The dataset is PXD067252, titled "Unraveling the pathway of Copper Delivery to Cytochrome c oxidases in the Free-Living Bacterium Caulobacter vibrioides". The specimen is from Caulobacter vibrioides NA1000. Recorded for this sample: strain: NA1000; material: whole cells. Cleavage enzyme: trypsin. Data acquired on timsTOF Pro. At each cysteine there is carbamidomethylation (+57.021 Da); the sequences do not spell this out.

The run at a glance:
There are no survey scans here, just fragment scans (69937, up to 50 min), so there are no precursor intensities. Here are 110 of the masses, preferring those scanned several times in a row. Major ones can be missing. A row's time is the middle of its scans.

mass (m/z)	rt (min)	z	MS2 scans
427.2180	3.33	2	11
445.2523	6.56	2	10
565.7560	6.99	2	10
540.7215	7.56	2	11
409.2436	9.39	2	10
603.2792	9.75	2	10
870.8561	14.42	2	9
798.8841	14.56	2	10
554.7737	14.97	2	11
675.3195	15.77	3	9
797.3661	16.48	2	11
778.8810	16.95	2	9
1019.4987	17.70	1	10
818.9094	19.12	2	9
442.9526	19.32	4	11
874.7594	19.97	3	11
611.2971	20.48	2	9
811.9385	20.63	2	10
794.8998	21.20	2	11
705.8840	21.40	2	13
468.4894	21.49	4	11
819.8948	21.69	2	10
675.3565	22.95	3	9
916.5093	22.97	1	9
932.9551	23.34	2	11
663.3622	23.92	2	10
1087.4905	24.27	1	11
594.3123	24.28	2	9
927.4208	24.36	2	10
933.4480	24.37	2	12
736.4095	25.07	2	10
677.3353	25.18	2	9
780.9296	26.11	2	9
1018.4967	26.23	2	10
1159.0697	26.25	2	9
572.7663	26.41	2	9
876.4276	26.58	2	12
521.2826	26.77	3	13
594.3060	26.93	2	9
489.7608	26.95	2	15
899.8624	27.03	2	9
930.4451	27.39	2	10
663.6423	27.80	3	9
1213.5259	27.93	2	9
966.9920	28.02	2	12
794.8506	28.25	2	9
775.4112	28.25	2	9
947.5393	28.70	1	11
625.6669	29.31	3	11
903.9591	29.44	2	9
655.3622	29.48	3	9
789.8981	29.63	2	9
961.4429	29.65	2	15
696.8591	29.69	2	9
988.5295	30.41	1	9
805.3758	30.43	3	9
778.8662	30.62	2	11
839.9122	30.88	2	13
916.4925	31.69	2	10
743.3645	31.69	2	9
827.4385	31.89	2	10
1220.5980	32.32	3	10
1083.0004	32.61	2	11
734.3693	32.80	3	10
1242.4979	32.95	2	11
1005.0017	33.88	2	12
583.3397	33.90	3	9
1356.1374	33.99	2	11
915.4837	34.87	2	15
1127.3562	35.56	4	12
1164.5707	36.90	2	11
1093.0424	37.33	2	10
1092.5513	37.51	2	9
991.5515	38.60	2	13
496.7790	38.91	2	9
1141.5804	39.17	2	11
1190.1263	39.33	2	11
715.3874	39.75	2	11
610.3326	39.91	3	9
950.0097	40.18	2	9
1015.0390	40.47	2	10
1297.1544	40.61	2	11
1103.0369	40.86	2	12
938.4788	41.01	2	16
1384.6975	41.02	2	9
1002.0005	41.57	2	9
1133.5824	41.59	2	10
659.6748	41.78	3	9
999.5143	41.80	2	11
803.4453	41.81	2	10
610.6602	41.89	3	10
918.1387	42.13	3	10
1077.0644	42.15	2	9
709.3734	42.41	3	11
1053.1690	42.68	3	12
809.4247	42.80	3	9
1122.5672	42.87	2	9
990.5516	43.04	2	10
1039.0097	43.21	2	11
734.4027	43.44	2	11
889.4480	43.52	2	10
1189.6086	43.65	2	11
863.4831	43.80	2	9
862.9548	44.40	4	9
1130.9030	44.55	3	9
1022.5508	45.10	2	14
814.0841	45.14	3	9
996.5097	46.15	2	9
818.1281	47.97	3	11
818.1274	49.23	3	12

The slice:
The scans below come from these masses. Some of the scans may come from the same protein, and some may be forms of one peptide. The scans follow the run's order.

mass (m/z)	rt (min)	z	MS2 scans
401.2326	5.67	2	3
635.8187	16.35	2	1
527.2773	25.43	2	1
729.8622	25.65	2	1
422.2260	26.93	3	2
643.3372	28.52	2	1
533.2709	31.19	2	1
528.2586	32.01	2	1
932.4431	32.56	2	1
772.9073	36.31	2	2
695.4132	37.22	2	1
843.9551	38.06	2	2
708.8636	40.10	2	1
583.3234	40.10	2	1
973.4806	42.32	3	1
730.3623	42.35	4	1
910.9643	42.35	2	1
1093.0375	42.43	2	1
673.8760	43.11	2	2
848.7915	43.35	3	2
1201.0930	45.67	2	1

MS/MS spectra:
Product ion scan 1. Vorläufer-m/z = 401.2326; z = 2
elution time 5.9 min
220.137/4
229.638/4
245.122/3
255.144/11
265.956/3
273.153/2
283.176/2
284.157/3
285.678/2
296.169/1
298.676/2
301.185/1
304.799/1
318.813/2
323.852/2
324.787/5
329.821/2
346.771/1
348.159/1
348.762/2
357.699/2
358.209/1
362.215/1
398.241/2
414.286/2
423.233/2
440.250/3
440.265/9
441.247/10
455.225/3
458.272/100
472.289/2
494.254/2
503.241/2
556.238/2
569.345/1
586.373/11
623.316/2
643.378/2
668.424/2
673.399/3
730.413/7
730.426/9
Match: AGSKPVSR
Match confidence: near certain
From: Two-component response regulator cenR (cenR, A0A0H3CEJ4)
Ions assigned:
229.638 → y4²⁺
245.122 → y2-NH3
423.233 → b5-H2O
440.265 → y4-H2O
441.247 → b5
458.272 → y4
569.345 → y5-NH3
586.373 → y5
673.399 → y6
730.426 → y7

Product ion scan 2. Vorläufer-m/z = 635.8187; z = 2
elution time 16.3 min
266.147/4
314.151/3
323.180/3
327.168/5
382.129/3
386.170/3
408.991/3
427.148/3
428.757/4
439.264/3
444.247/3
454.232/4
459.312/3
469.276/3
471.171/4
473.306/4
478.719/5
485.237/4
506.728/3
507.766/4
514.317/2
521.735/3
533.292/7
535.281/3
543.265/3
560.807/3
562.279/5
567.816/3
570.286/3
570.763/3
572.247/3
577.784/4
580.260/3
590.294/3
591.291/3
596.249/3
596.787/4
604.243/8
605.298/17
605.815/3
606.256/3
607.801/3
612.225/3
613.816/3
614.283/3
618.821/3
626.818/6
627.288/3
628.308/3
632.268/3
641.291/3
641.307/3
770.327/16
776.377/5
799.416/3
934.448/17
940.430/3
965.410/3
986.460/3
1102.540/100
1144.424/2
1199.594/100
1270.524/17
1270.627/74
Match: APPASAQDAEVSK
Match confidence: near certain
From: TonB-dependent receptor (CCNA_00214, A0A0H3C421)
Ions assigned:
266.147 → b3
327.168 → PASA internal
386.170 → AQDA internal
444.247 → y4-H2O
533.292 → y5
543.265 → y11-NH3²⁺
591.291 → y12-H2O²⁺
605.298 → b7-H2O
626.818 → precursor-H2O²⁺
776.377 → y7
934.448 → y9
1102.540 → y11
1199.594 → y12
1270.627 → precursor

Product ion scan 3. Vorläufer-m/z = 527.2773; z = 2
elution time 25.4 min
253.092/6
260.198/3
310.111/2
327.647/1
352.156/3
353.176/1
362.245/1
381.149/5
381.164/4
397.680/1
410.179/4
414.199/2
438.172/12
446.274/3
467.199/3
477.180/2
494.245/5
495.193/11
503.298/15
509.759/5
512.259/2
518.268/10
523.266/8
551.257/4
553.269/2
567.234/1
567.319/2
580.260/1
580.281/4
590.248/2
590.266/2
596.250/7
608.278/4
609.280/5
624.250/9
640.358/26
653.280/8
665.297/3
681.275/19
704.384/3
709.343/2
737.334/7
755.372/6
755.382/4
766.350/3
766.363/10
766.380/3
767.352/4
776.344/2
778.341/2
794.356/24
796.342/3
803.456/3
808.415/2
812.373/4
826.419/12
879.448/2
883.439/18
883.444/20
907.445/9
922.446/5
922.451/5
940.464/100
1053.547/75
Match: LGGADHGWLK
Match confidence: near certain
From: Pirin-like protein CC_1473 (CC_1473, P58113)
Ions assigned:
253.092 → DH internal
260.198 → y2
381.149 → GADH internal
381.164 → HGW internal
397.680 → b8²⁺
414.199 → b5
446.274 → y3
503.298 → y4
518.268 → precursor-H2O²⁺
523.266 → a6
551.257 → b6
580.281 → a7
590.266 → b7-H2O
608.278 → b7
640.358 → y5
755.382 → y6
766.363 → a8
776.344 → b8-H2O
794.356 → b8
808.415 → y7-H2O
826.419 → y7
879.448 → a9
883.444 → y8
907.445 → b9
922.451 → y9-H2O
940.464 → y9
1053.547 → precursor

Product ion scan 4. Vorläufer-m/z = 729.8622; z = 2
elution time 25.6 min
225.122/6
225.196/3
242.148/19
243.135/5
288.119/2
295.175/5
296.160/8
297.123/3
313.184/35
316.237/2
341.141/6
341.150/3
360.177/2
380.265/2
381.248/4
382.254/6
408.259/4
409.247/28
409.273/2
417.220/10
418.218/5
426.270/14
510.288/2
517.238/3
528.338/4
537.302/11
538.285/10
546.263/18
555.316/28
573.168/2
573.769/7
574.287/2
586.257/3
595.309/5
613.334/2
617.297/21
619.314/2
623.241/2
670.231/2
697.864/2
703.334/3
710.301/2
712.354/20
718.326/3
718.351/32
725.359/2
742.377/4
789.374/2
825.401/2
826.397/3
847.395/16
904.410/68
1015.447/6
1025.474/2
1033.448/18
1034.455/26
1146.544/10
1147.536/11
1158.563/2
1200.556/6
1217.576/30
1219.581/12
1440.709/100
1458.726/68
Match: QLALEGETAEGGAGR
Match confidence: near certain
From: TonB-dependent receptor (CCNA_00214, A0A0H3C421)
Ions assigned:
225.122 → b2-NH3
242.148 → b2
243.135 → LE internal
288.119 → GET internal
295.175 → b3-H2O
296.160 → b3-NH3
313.184 → b3
408.259 → b4-H2O
409.247 → b4-NH3
417.220 → y5
426.270 → b4
517.238 → y11²⁺
537.302 → b5-H2O
538.285 → b5-NH3
546.263 → y6
555.316 → b5
573.769 → y12²⁺
595.309 → b6-NH3
617.297 → y7
718.351 → y8
825.401 → b8-NH3
847.395 → y9
904.410 → y10
1015.447 → y11-H2O
1025.474 → b10-NH3
1033.448 → y11
1146.544 → y12
1200.556 → y13-NH3
1217.576 → y13
1458.726 → precursor

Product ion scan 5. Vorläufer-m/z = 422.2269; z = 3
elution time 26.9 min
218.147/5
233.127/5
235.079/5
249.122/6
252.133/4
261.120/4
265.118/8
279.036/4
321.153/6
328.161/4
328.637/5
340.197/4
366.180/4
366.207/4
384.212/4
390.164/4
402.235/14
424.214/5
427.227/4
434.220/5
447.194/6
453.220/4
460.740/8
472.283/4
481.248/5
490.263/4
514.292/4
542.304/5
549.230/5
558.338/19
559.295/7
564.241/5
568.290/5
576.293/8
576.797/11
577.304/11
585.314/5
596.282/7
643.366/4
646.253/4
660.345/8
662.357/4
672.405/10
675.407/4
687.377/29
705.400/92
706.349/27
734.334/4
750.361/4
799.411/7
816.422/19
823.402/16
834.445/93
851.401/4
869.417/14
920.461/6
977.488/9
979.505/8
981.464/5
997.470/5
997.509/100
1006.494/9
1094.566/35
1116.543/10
Match: IGPYEFRPSAK
Match confidence: near certain
From: Two-component response regulator cenR (cenR, A0A0H3CEJ4)
Ions assigned:
218.147 → y2
233.127 → PY-CO internal
261.120 → PY internal
390.164 → PYE internal
402.235 → y4
490.263 → y8-H2O²⁺
558.338 → y5
576.293 → y10²⁺
596.282 → YEFR internal
705.400 → y6
816.422 → y7-H2O
834.445 → y7
979.505 → y8-H2O
997.509 → y8
1094.566 → y9

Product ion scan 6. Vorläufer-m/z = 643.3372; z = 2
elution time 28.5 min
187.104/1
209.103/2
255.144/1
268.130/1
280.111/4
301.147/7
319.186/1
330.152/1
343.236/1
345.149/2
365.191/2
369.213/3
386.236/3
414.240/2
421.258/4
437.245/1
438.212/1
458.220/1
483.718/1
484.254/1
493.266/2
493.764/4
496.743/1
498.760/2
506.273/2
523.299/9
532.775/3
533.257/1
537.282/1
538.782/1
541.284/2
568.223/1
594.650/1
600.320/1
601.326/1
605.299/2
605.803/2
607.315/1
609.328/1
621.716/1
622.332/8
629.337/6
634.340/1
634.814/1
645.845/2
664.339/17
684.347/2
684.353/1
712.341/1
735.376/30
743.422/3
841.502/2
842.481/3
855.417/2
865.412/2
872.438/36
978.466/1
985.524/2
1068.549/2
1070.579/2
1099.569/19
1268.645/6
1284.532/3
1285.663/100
Match: SVNLHAGADFVR
Match confidence: near certain
From: TonB-dependent receptor (CCNA_00214, A0A0H3C421)
Ions assigned:
187.104 → b2
209.103 → HA internal
301.147 → b3
365.191 → NLH internal
414.240 → b4
421.258 → y3
484.254 → y9-H2O²⁺
493.266 → y9²⁺
541.284 → y10-H2O²⁺
605.299 → b6-NH3
607.315 → y5
622.332 → b6
634.340 → precursor-H2O²⁺
634.814 → precursor-NH3²⁺
664.339 → y6
735.376 → y7
855.417 → y8-NH3
865.412 → b9
872.438 → y8
985.524 → y9
1099.569 → y10
1285.663 → precursor

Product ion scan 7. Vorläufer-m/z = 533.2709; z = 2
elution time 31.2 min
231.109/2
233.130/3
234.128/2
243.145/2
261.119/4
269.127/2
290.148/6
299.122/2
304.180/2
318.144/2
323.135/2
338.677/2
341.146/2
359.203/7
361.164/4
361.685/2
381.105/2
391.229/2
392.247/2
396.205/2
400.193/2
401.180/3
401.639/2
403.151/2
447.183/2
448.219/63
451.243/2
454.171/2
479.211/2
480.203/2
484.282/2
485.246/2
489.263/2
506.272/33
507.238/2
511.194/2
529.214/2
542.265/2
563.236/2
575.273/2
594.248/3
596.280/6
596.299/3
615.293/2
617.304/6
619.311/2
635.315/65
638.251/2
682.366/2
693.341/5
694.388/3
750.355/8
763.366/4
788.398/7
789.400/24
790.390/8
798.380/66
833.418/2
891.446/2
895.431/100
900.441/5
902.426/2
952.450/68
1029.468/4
Compared with scan 5, the neutral mass is about 199.13 Da lighter. Shifted by that mass: that scan's y5 to 359.203 (y3 here), y6 to 506.272 (y4 here), y7 to 635.315 (y5 here), y8 to 798.380 (y6 here), y9 to 895.431 (y7 here).
Match: IGPYEFRPS
Match confidence: near certain
From: Two-component response regulator cenR (cenR, A0A0H3CEJ4)
Ions assigned:
318.144 → GPY internal
359.203 → y3
448.219 → y7²⁺
506.272 → y4
542.265 → b5-H2O
596.280 → YEFR internal
617.304 → y5-H2O
635.315 → y5
790.390 → PYEFRP internal
798.380 → y6
895.431 → y7
952.450 → y8

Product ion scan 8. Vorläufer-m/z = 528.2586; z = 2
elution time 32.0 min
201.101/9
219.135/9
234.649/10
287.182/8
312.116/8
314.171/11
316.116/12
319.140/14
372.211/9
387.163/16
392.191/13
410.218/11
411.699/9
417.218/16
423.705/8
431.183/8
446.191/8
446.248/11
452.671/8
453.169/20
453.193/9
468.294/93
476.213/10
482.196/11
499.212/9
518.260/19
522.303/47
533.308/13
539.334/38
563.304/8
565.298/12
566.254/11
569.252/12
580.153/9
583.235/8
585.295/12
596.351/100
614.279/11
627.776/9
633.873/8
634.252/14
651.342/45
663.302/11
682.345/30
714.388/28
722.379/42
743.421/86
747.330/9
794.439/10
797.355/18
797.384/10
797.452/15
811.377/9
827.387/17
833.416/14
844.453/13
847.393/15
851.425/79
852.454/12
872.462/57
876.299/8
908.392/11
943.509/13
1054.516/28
Match: GFEAELAYR
Match confidence: near certain
From: TonB-dependent receptor (CCNA_00214, A0A0H3C421)
Ions assigned:
314.171 → AEL internal
387.163 → b4-H2O
392.191 → y3-NH3
417.218 → y7-H2O²⁺
522.303 → y4
651.342 → y5
722.379 → y6
833.416 → y7-H2O
851.425 → y7

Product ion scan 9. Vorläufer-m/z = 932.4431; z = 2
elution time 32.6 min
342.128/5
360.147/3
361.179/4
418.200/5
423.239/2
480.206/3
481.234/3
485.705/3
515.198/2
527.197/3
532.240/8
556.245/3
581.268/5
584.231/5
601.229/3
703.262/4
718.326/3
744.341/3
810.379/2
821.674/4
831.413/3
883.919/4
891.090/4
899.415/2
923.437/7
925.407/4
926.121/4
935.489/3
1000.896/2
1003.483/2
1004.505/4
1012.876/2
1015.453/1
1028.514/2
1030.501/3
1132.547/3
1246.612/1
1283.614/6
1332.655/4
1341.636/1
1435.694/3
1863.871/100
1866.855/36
Match: EETATSLEATLHYGGER
Match confidence: near certain
From: TonB-dependent receptor (CCNA_00214, A0A0H3C421)
Ions assigned:
342.128 → b3-H2O
361.179 → y3
418.200 → y4
581.268 → y5
718.326 → y6
831.413 → y7
923.437 → precursor-H2O²⁺
1003.483 → y9
1015.453 → b10-H2O
1132.547 → y10
1283.614 → b12
1332.655 → y12
1863.871 → precursor

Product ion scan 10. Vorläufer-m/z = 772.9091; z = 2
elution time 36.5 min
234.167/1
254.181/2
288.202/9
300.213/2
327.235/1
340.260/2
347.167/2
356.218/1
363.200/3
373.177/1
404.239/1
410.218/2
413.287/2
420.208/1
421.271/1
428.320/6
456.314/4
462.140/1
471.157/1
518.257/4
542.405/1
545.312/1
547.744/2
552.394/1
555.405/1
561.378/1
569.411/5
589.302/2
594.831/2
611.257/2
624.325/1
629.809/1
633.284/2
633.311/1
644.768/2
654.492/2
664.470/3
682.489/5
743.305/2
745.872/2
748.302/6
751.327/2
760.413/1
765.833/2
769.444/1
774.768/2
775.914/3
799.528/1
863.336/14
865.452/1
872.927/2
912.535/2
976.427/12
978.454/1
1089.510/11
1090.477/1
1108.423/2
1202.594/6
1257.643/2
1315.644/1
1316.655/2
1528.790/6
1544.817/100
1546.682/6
Match: KTLLLIDDDDDLR
Match confidence: near certain
From: Two-component response regulator cenR (cenR, A0A0H3CEJ4)
Ions assigned:
288.202 → y2
340.260 → LLL internal
428.320 → a4
456.314 → b4
518.257 → y4
569.411 → b5
633.284 → y5
654.492 → a6
664.470 → b6-H2O
682.489 → b6
748.302 → y6
863.336 → y7
912.535 → b8
976.427 → y8
1089.510 → y9
1202.594 → y10
1257.643 → b11
1544.817 → precursor

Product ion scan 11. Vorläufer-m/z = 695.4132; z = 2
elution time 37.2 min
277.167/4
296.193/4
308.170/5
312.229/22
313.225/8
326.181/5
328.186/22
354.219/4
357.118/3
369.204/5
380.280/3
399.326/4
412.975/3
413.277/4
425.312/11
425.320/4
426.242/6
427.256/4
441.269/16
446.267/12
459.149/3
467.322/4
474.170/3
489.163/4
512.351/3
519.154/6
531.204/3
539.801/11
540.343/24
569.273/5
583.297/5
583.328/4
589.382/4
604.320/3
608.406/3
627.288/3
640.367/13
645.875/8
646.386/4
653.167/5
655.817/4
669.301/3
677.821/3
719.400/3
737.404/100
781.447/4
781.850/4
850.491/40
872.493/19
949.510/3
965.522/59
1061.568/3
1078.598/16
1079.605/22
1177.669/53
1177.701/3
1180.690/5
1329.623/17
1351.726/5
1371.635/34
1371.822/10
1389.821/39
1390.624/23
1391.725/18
Match: VIVLDLPGHGLTR
Match confidence: near certain
From: Alpha/beta hydrolase family protein (CCNA_03841, A0A0H3CCM8)
Ions assigned:
308.170 → HGL internal
312.229 → b3
328.186 → VLD internal
369.204 → y7²⁺
425.312 → b4
441.269 → IVLD internal
446.267 → y4
539.801 → y10²⁺
540.343 → b5
583.328 → y5
645.875 → y12²⁺
719.400 → y7-H2O
737.404 → y7
850.491 → y8
965.522 → y9
1061.568 → y10-NH3
1078.598 → y10
1177.669 → y11
1389.821 → precursor

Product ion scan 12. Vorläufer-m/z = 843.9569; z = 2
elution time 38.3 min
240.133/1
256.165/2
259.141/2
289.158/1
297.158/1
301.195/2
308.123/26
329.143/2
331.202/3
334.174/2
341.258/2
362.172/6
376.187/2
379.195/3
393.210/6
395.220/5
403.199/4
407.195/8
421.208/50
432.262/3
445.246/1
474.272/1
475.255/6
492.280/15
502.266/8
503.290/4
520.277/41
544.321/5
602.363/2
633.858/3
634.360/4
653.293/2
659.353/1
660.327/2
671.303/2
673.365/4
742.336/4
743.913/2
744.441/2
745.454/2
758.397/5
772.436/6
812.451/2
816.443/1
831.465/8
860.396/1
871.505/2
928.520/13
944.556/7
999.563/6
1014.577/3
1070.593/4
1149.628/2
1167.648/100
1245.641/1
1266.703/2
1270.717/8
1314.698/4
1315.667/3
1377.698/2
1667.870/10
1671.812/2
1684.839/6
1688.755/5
Match: SGYLVPAAGVVEVNGVR
Match confidence: very likely
From: Pirin-like protein CC_1473 (CC_1473, P58113)
Ions assigned:
240.133 → PAA internal
256.165 → GVV internal
297.158 → PAAG internal
308.123 → b3
331.202 → y3
334.174 → GYL internal
393.210 → a4
403.199 → b4-H2O
421.208 → b4
445.246 → y4
492.280 → a5
502.266 → b5-H2O
520.277 → b5
544.321 → y5
633.858 → y13²⁺
634.360 → y13²⁺+i
673.365 → y6
772.436 → y7
871.505 → y8
928.520 → y9
999.563 → y10
1014.577 → b11
1070.593 → y11
1149.628 → y12-H2O
1167.648 → y12
1266.703 → y13

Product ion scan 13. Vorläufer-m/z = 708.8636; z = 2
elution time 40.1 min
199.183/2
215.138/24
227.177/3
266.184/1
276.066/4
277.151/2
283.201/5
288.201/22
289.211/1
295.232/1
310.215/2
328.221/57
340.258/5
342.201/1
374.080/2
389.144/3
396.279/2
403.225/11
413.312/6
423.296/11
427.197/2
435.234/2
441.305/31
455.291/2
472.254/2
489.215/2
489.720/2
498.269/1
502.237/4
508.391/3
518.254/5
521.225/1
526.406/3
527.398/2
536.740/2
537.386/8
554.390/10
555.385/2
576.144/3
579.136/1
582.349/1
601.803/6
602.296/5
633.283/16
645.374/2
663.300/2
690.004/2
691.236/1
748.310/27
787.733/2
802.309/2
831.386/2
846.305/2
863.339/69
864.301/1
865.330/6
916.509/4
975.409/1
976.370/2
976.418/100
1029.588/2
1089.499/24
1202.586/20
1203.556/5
Compared with scan 10, the neutral mass is about 128.09 Da lighter. The peaks in common include scan 10's y2, y4, y5, y6, y7, y8, y9 and y10. Shifted by that mass: scan 10's b4 to 328.221 (b3 here), b6 to 554.390 (b5 here).
Match: TLLLIDDDDDLR
Match confidence: near certain
From: Two-component response regulator cenR (cenR, A0A0H3CEJ4)
Ions assigned:
215.138 → b2
227.177 → LL internal
288.201 → y2
310.215 → b3-H2O
328.221 → b3
340.258 → LLL internal
342.201 → LID internal
403.225 → y3
413.312 → a4
423.296 → b4-H2O
441.305 → b4
518.254 → y4
536.740 → y9-NH3²⁺
554.390 → b5
601.803 → y10²⁺
633.283 → y5
748.310 → y6
846.305 → y7-NH3
863.339 → y7
976.418 → y8
1089.499 → y9
1202.586 → y10

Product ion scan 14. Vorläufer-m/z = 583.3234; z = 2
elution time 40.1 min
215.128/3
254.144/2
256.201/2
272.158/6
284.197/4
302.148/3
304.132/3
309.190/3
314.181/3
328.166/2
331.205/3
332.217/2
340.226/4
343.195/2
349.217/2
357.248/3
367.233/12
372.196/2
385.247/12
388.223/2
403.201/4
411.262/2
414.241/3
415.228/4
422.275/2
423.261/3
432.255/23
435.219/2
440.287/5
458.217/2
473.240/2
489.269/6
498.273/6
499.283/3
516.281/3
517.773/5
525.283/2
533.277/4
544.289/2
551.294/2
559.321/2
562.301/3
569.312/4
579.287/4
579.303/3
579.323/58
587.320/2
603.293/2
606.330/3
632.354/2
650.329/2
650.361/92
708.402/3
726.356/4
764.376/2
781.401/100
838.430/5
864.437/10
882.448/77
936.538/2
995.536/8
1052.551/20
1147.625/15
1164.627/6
Match: LGLTMAFTGVR
Match confidence: near certain
From: Bifunctional purine biosynthesis protein PurH (purH, Q9ABY4)
Ions assigned:
256.201 → a3
272.158 → GLT internal
284.197 → b3
304.132 → TMA internal
314.181 → y3-NH3
331.205 → y3
357.248 → a4
367.233 → b4-H2O
385.247 → b4
403.201 → GLTM internal
414.241 → y4-H2O
415.228 → y4-NH3
432.255 → y4
489.269 → y9-H2O²⁺
498.273 → y9²⁺
516.281 → b5
517.773 → y10-H2O²⁺
562.301 → y5-NH3
569.312 → b6-H2O
579.323 → y5
587.320 → b6
632.354 → y6-H2O
650.361 → y6
764.376 → y7-NH3
781.401 → y7
864.437 → y8-H2O
882.448 → y8
995.536 → y9
1052.551 → y10

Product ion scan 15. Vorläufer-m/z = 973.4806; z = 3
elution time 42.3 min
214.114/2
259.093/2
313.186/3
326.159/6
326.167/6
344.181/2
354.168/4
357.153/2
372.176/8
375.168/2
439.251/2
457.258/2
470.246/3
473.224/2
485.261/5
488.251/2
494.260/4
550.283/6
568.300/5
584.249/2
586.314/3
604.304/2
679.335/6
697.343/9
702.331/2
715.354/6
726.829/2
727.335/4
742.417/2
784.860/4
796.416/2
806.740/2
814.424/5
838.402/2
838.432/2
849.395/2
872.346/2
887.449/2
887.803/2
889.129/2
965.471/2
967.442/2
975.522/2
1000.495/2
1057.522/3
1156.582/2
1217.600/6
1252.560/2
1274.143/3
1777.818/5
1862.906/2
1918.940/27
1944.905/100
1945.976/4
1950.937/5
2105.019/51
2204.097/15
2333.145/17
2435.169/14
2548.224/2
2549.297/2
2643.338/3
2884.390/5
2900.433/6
Match: EELLTEVWGYNAGVTTHTLETHVYR
Match confidence: very likely
From: Two-component response regulator cenR (cenR, A0A0H3CEJ4)
Ions assigned:
259.093 → b2
344.181 → a3
354.168 → b3-H2O
372.176 → b3
485.261 → b4
568.300 → b5-H2O
586.314 → b5
697.343 → b6-H2O
715.354 → b6
796.416 → b7-H2O
814.424 → b7
1000.495 → b8
1057.522 → b9
1217.600 → y21²⁺
1274.143 → y22²⁺
1918.940 → y17
2105.019 → y18
2204.097 → y19
2333.145 → y20
2643.338 → y23-NH3

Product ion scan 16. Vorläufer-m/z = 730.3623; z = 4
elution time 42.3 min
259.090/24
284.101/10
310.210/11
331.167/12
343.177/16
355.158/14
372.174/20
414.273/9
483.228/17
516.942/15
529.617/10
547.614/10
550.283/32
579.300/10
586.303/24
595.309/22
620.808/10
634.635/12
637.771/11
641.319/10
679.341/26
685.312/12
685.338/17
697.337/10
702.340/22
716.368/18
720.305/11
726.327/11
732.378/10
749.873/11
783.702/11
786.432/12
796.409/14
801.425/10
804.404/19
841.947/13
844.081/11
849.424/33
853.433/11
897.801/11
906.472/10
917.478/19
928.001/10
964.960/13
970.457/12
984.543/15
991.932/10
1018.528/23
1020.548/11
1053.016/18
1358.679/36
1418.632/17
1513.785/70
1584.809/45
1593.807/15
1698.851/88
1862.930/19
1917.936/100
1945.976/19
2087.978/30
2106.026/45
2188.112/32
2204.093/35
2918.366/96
Same neutral mass as scan 15, in a different charge state and at about the same time. The peaks in common include scan 15's b2, b3, b5 and y19.
Match: EELLTEVWGYNAGVTTHTLETHVYR
Match confidence: near certain
From: Two-component response regulator cenR (cenR, A0A0H3CEJ4)
Ions assigned:
259.090 → b2
343.177 → VWG internal
372.174 → b3
586.303 → b5
679.341 → y11²⁺
697.337 → b6-H2O
702.340 → y18³⁺
796.409 → b7-H2O
804.404 → y6
917.478 → y7
1018.528 → y8
1053.016 → y18²⁺
1513.785 → y13
1584.809 → y14
1698.851 → y15
2087.978 → y18-NH3
2204.093 → y19

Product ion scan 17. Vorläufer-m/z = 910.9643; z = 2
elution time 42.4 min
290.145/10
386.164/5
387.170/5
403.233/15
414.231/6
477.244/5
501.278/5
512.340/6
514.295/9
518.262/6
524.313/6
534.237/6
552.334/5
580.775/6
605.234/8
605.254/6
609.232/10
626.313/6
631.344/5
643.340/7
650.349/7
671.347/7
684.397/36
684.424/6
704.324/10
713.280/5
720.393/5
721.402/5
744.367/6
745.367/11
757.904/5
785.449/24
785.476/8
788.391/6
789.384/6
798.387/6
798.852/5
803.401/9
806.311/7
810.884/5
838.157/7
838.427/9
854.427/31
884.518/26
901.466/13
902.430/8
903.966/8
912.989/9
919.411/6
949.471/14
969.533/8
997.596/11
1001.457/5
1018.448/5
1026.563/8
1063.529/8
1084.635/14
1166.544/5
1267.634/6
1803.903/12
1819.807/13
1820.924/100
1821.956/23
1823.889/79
Match: SGYWDQSLVTPALIDR
Match confidence: near certain
From: Alpha/beta hydrolase family protein (CCNA_03841, A0A0H3CCM8)
Ions assigned:
290.145 → y2
403.233 → y3
609.232 → b5
684.397 → y6
785.449 → y7
806.311 → b7-H2O
884.518 → y8
997.596 → y9
1018.448 → b9-H2O
1084.635 → y10
1820.924 → precursor

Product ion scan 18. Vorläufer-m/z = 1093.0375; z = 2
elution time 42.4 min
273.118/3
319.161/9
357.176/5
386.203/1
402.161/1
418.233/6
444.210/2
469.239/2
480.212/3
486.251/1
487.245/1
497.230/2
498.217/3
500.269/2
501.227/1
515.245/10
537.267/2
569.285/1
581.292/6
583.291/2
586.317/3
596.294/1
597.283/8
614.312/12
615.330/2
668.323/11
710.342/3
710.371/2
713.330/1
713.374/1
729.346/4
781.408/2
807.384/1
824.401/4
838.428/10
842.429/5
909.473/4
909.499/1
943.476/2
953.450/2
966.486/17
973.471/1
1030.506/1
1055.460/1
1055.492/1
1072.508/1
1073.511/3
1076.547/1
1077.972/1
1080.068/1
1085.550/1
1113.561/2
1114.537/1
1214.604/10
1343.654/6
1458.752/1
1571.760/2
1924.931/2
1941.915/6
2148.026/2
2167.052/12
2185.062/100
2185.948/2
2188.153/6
Match: LENSAVDLETFGAGLSYVGDK
Match confidence: near certain
From: TonB-dependent receptor (CCNA_00214, A0A0H3C421)
Ions assigned:
273.118 → NSA internal
319.161 → y3
357.176 → b3
402.161 → ENSA internal
418.233 → y4
444.210 → b4
497.230 → b5-H2O
498.217 → b5-NH3
515.245 → b5
581.292 → y5
586.317 → a6
596.294 → b6-H2O
597.283 → b6-NH3
614.312 → b6
668.323 → y6
729.346 → b7
781.408 → y7
838.428 → y8
842.429 → b8
909.473 → y9
953.450 → b9-H2O
966.486 → y10
1055.492 → b10-NH3
1072.508 → b10
1113.561 → y11
1214.604 → y12
1343.654 → y13
1571.760 → y15
1924.931 → y19-H2O
2185.062 → precursor

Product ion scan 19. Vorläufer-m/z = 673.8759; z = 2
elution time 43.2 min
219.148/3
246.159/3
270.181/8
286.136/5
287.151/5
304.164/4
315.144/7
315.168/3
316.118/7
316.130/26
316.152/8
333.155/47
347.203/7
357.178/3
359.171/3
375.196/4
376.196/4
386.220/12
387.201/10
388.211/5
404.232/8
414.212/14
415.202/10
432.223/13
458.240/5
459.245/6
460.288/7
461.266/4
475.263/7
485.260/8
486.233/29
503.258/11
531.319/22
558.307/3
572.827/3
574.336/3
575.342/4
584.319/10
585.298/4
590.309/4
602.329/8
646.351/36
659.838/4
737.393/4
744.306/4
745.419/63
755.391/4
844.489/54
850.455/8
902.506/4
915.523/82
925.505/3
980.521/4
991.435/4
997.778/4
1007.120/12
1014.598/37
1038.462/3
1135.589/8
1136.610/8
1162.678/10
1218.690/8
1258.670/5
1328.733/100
Match: QGFVAVVDALTAR
Match confidence: near certain
From: Alpha/beta hydrolase family protein (CCNA_03841, A0A0H3CCM8)
Ions assigned:
246.159 → y2
270.181 → VAV internal
304.164 → GFV internal
315.144 → b3-H2O
315.168 → y6-NH3²⁺
316.130 → b3-NH3
333.155 → b3
347.203 → y3
404.232 → a4
414.212 → b4-H2O
415.202 → b4-NH3
432.223 → b4
460.288 → y4
475.263 → a5
486.233 → b5-NH3
503.258 → b5
531.319 → y5
572.827 → y11-NH3²⁺
574.336 → a6
584.319 → b6-H2O
585.298 → b6-NH3
602.329 → b6
646.351 → y6
745.419 → y7
844.489 → y8
915.523 → y9
1014.598 → y10
1218.690 → y12

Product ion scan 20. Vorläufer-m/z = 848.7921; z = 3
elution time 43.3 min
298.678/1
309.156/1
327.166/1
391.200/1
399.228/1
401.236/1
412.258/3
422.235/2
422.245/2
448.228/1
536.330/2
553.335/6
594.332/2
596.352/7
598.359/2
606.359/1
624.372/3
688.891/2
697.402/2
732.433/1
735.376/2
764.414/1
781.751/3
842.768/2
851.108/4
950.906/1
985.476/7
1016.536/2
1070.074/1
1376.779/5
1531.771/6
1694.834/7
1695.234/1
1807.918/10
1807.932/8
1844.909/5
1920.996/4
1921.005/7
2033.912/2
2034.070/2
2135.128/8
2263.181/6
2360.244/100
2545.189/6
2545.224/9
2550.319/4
Match: AIPGATLILYPGVGHVPMEQIPDR
Match confidence: very likely
From: Alpha/beta hydrolase family protein (CCNA_03841, A0A0H3CCM8)
Ions assigned:
327.166 → PGAT internal
448.228 → PGVGH internal
553.335 → PGATLI internal
606.359 → b7-H2O
624.372 → b7
985.476 → y8
1531.771 → y14
1694.834 → y15
1807.918 → y16
1920.996 → y17
2034.070 → y18
2135.128 → y19
2263.181 → y21
2360.244 → y22
Probably mixed in: LKLTFELPDEETADELTPNLPR, charge 3, m/z 847.77; its peaks: y5 596.352, y6 697.402, b6 732.433, b16 1844.909

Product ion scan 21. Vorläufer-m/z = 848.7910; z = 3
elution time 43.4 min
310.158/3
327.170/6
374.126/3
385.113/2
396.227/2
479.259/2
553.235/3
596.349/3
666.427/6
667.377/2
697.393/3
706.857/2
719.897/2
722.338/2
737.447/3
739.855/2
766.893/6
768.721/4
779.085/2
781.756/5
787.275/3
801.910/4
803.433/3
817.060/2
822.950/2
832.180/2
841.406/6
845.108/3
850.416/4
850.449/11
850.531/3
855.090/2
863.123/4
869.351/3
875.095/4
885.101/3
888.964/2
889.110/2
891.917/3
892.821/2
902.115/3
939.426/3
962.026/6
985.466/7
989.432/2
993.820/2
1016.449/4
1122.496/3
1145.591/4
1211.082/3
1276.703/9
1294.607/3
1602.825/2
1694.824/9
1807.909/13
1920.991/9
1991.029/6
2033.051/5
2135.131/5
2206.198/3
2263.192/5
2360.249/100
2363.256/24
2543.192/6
Same precursor as scan 20 and at about the same time. Recurring here: that scan's y8, y15, y16, y17, y19, y21 and y22.
Match: AIPGATLILYPGVGHVPMEQIPDR
Match confidence: very likely
From: Alpha/beta hydrolase family protein (CCNA_03841, A0A0H3CCM8)
Ions assigned:
737.447 → b8
850.531 → b9
985.466 → y8
1694.824 → y15
1807.909 → y16
1920.991 → y17
2135.131 → y19
2206.198 → y20
2263.192 → y21
2360.249 → y22

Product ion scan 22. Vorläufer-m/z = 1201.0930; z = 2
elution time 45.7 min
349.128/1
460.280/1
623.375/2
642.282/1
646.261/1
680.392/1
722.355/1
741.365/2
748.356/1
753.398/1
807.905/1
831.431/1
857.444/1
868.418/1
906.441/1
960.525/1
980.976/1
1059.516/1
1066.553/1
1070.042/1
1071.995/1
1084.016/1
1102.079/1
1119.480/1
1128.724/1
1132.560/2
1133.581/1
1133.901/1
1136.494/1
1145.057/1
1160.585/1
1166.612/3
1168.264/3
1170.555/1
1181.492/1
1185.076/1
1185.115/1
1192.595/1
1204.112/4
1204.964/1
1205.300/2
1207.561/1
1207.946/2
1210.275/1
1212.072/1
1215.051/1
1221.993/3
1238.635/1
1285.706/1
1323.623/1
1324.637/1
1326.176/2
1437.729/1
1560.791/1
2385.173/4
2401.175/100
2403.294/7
Match: NHGYVAVCTDPSDLAEVLEALK
Match confidence: toss-up
From: Bifunctional purine biosynthesis protein PurH (purH, Q9ABY4), if the peptide is right
Ions assigned:
460.280 → y4
642.282 → b12-H2O²⁺
741.365 → b7
1066.553 → y20-H2O²⁺
1192.595 → precursor-NH3²⁺
2401.175 → precursor

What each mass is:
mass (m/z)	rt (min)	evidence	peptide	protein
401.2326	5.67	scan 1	AGSKPVSR	cenR
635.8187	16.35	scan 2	APPASAQDAEVSK	TonB-dependent receptor (A0A0H3C421)
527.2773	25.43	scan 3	LGGADHGWLK	CC_1473
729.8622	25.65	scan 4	QLALEGETAEGGAGR	TonB-dependent receptor (A0A0H3C421)
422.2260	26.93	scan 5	IGPYEFRPSAK	cenR
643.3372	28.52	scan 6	SVNLHAGADFVR	TonB-dependent receptor (A0A0H3C421)
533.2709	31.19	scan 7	IGPYEFRPS	cenR
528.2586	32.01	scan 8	GFEAELAYR	TonB-dependent receptor (A0A0H3C421)
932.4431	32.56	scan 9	EETATSLEATLHYGGER	TonB-dependent receptor (A0A0H3C421)
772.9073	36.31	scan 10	KTLLLIDDDDDLR	cenR
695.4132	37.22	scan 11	VIVLDLPGHGLTR	Alpha/beta hydrolase family protein (A0A0H3CCM8)
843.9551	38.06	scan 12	SGYLVPAAGVVEVNGVR	CC_1473
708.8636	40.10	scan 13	TLLLIDDDDDLR	cenR
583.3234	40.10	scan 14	LGLTMAFTGVR	purH
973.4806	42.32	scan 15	EELLTEVWGYNAGVTTHTLETHVYR	cenR
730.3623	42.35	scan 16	EELLTEVWGYNAGVTTHTLETHVYR	cenR
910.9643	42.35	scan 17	SGYWDQSLVTPALIDR	Alpha/beta hydrolase family protein (A0A0H3CCM8)
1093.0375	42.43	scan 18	LENSAVDLETFGAGLSYVGDK	TonB-dependent receptor (A0A0H3C421)
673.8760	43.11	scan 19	QGFVAVVDALTAR	Alpha/beta hydrolase family protein (A0A0H3CCM8)
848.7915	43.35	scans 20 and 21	AIPGATLILYPGVGHVPMEQIPDR	Alpha/beta hydrolase family protein (A0A0H3CCM8)
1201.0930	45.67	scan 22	NHGYVAVCTDPSDLAEVLEALK (uncertain)	purH, if the peptide is right

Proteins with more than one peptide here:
- Scans 1, 5, 7, 10, 13, 15 and 16: 6 peptides of Two-component response regulator cenR (cenR, A0A0H3CEJ4). These scans cover residues 5-17, 134-144 and 170-202 of its 228 residues.
- Scans 2, 4, 6, 8, 9 and 18: 6 peptides of TonB-dependent receptor (CCNA_00214, A0A0H3C421). These scans cover residues 28-40, 227-262, 487-503, 545-553 and 561-572 of its 681 residues.
- Scans 3 and 12: 2 peptides of Pirin-like protein CC_1473 (CC_1473, P58113). These scans cover residues 10-19 and 185-201 of its 232 residues.
- Scans 11, 17, 19, 20 and 21: 4 peptides of Alpha/beta hydrolase family protein (CCNA_03841, A0A0H3CCM8). These scans cover residues 95-107, 117-129, 207-222 and 281-304 of its 319 residues.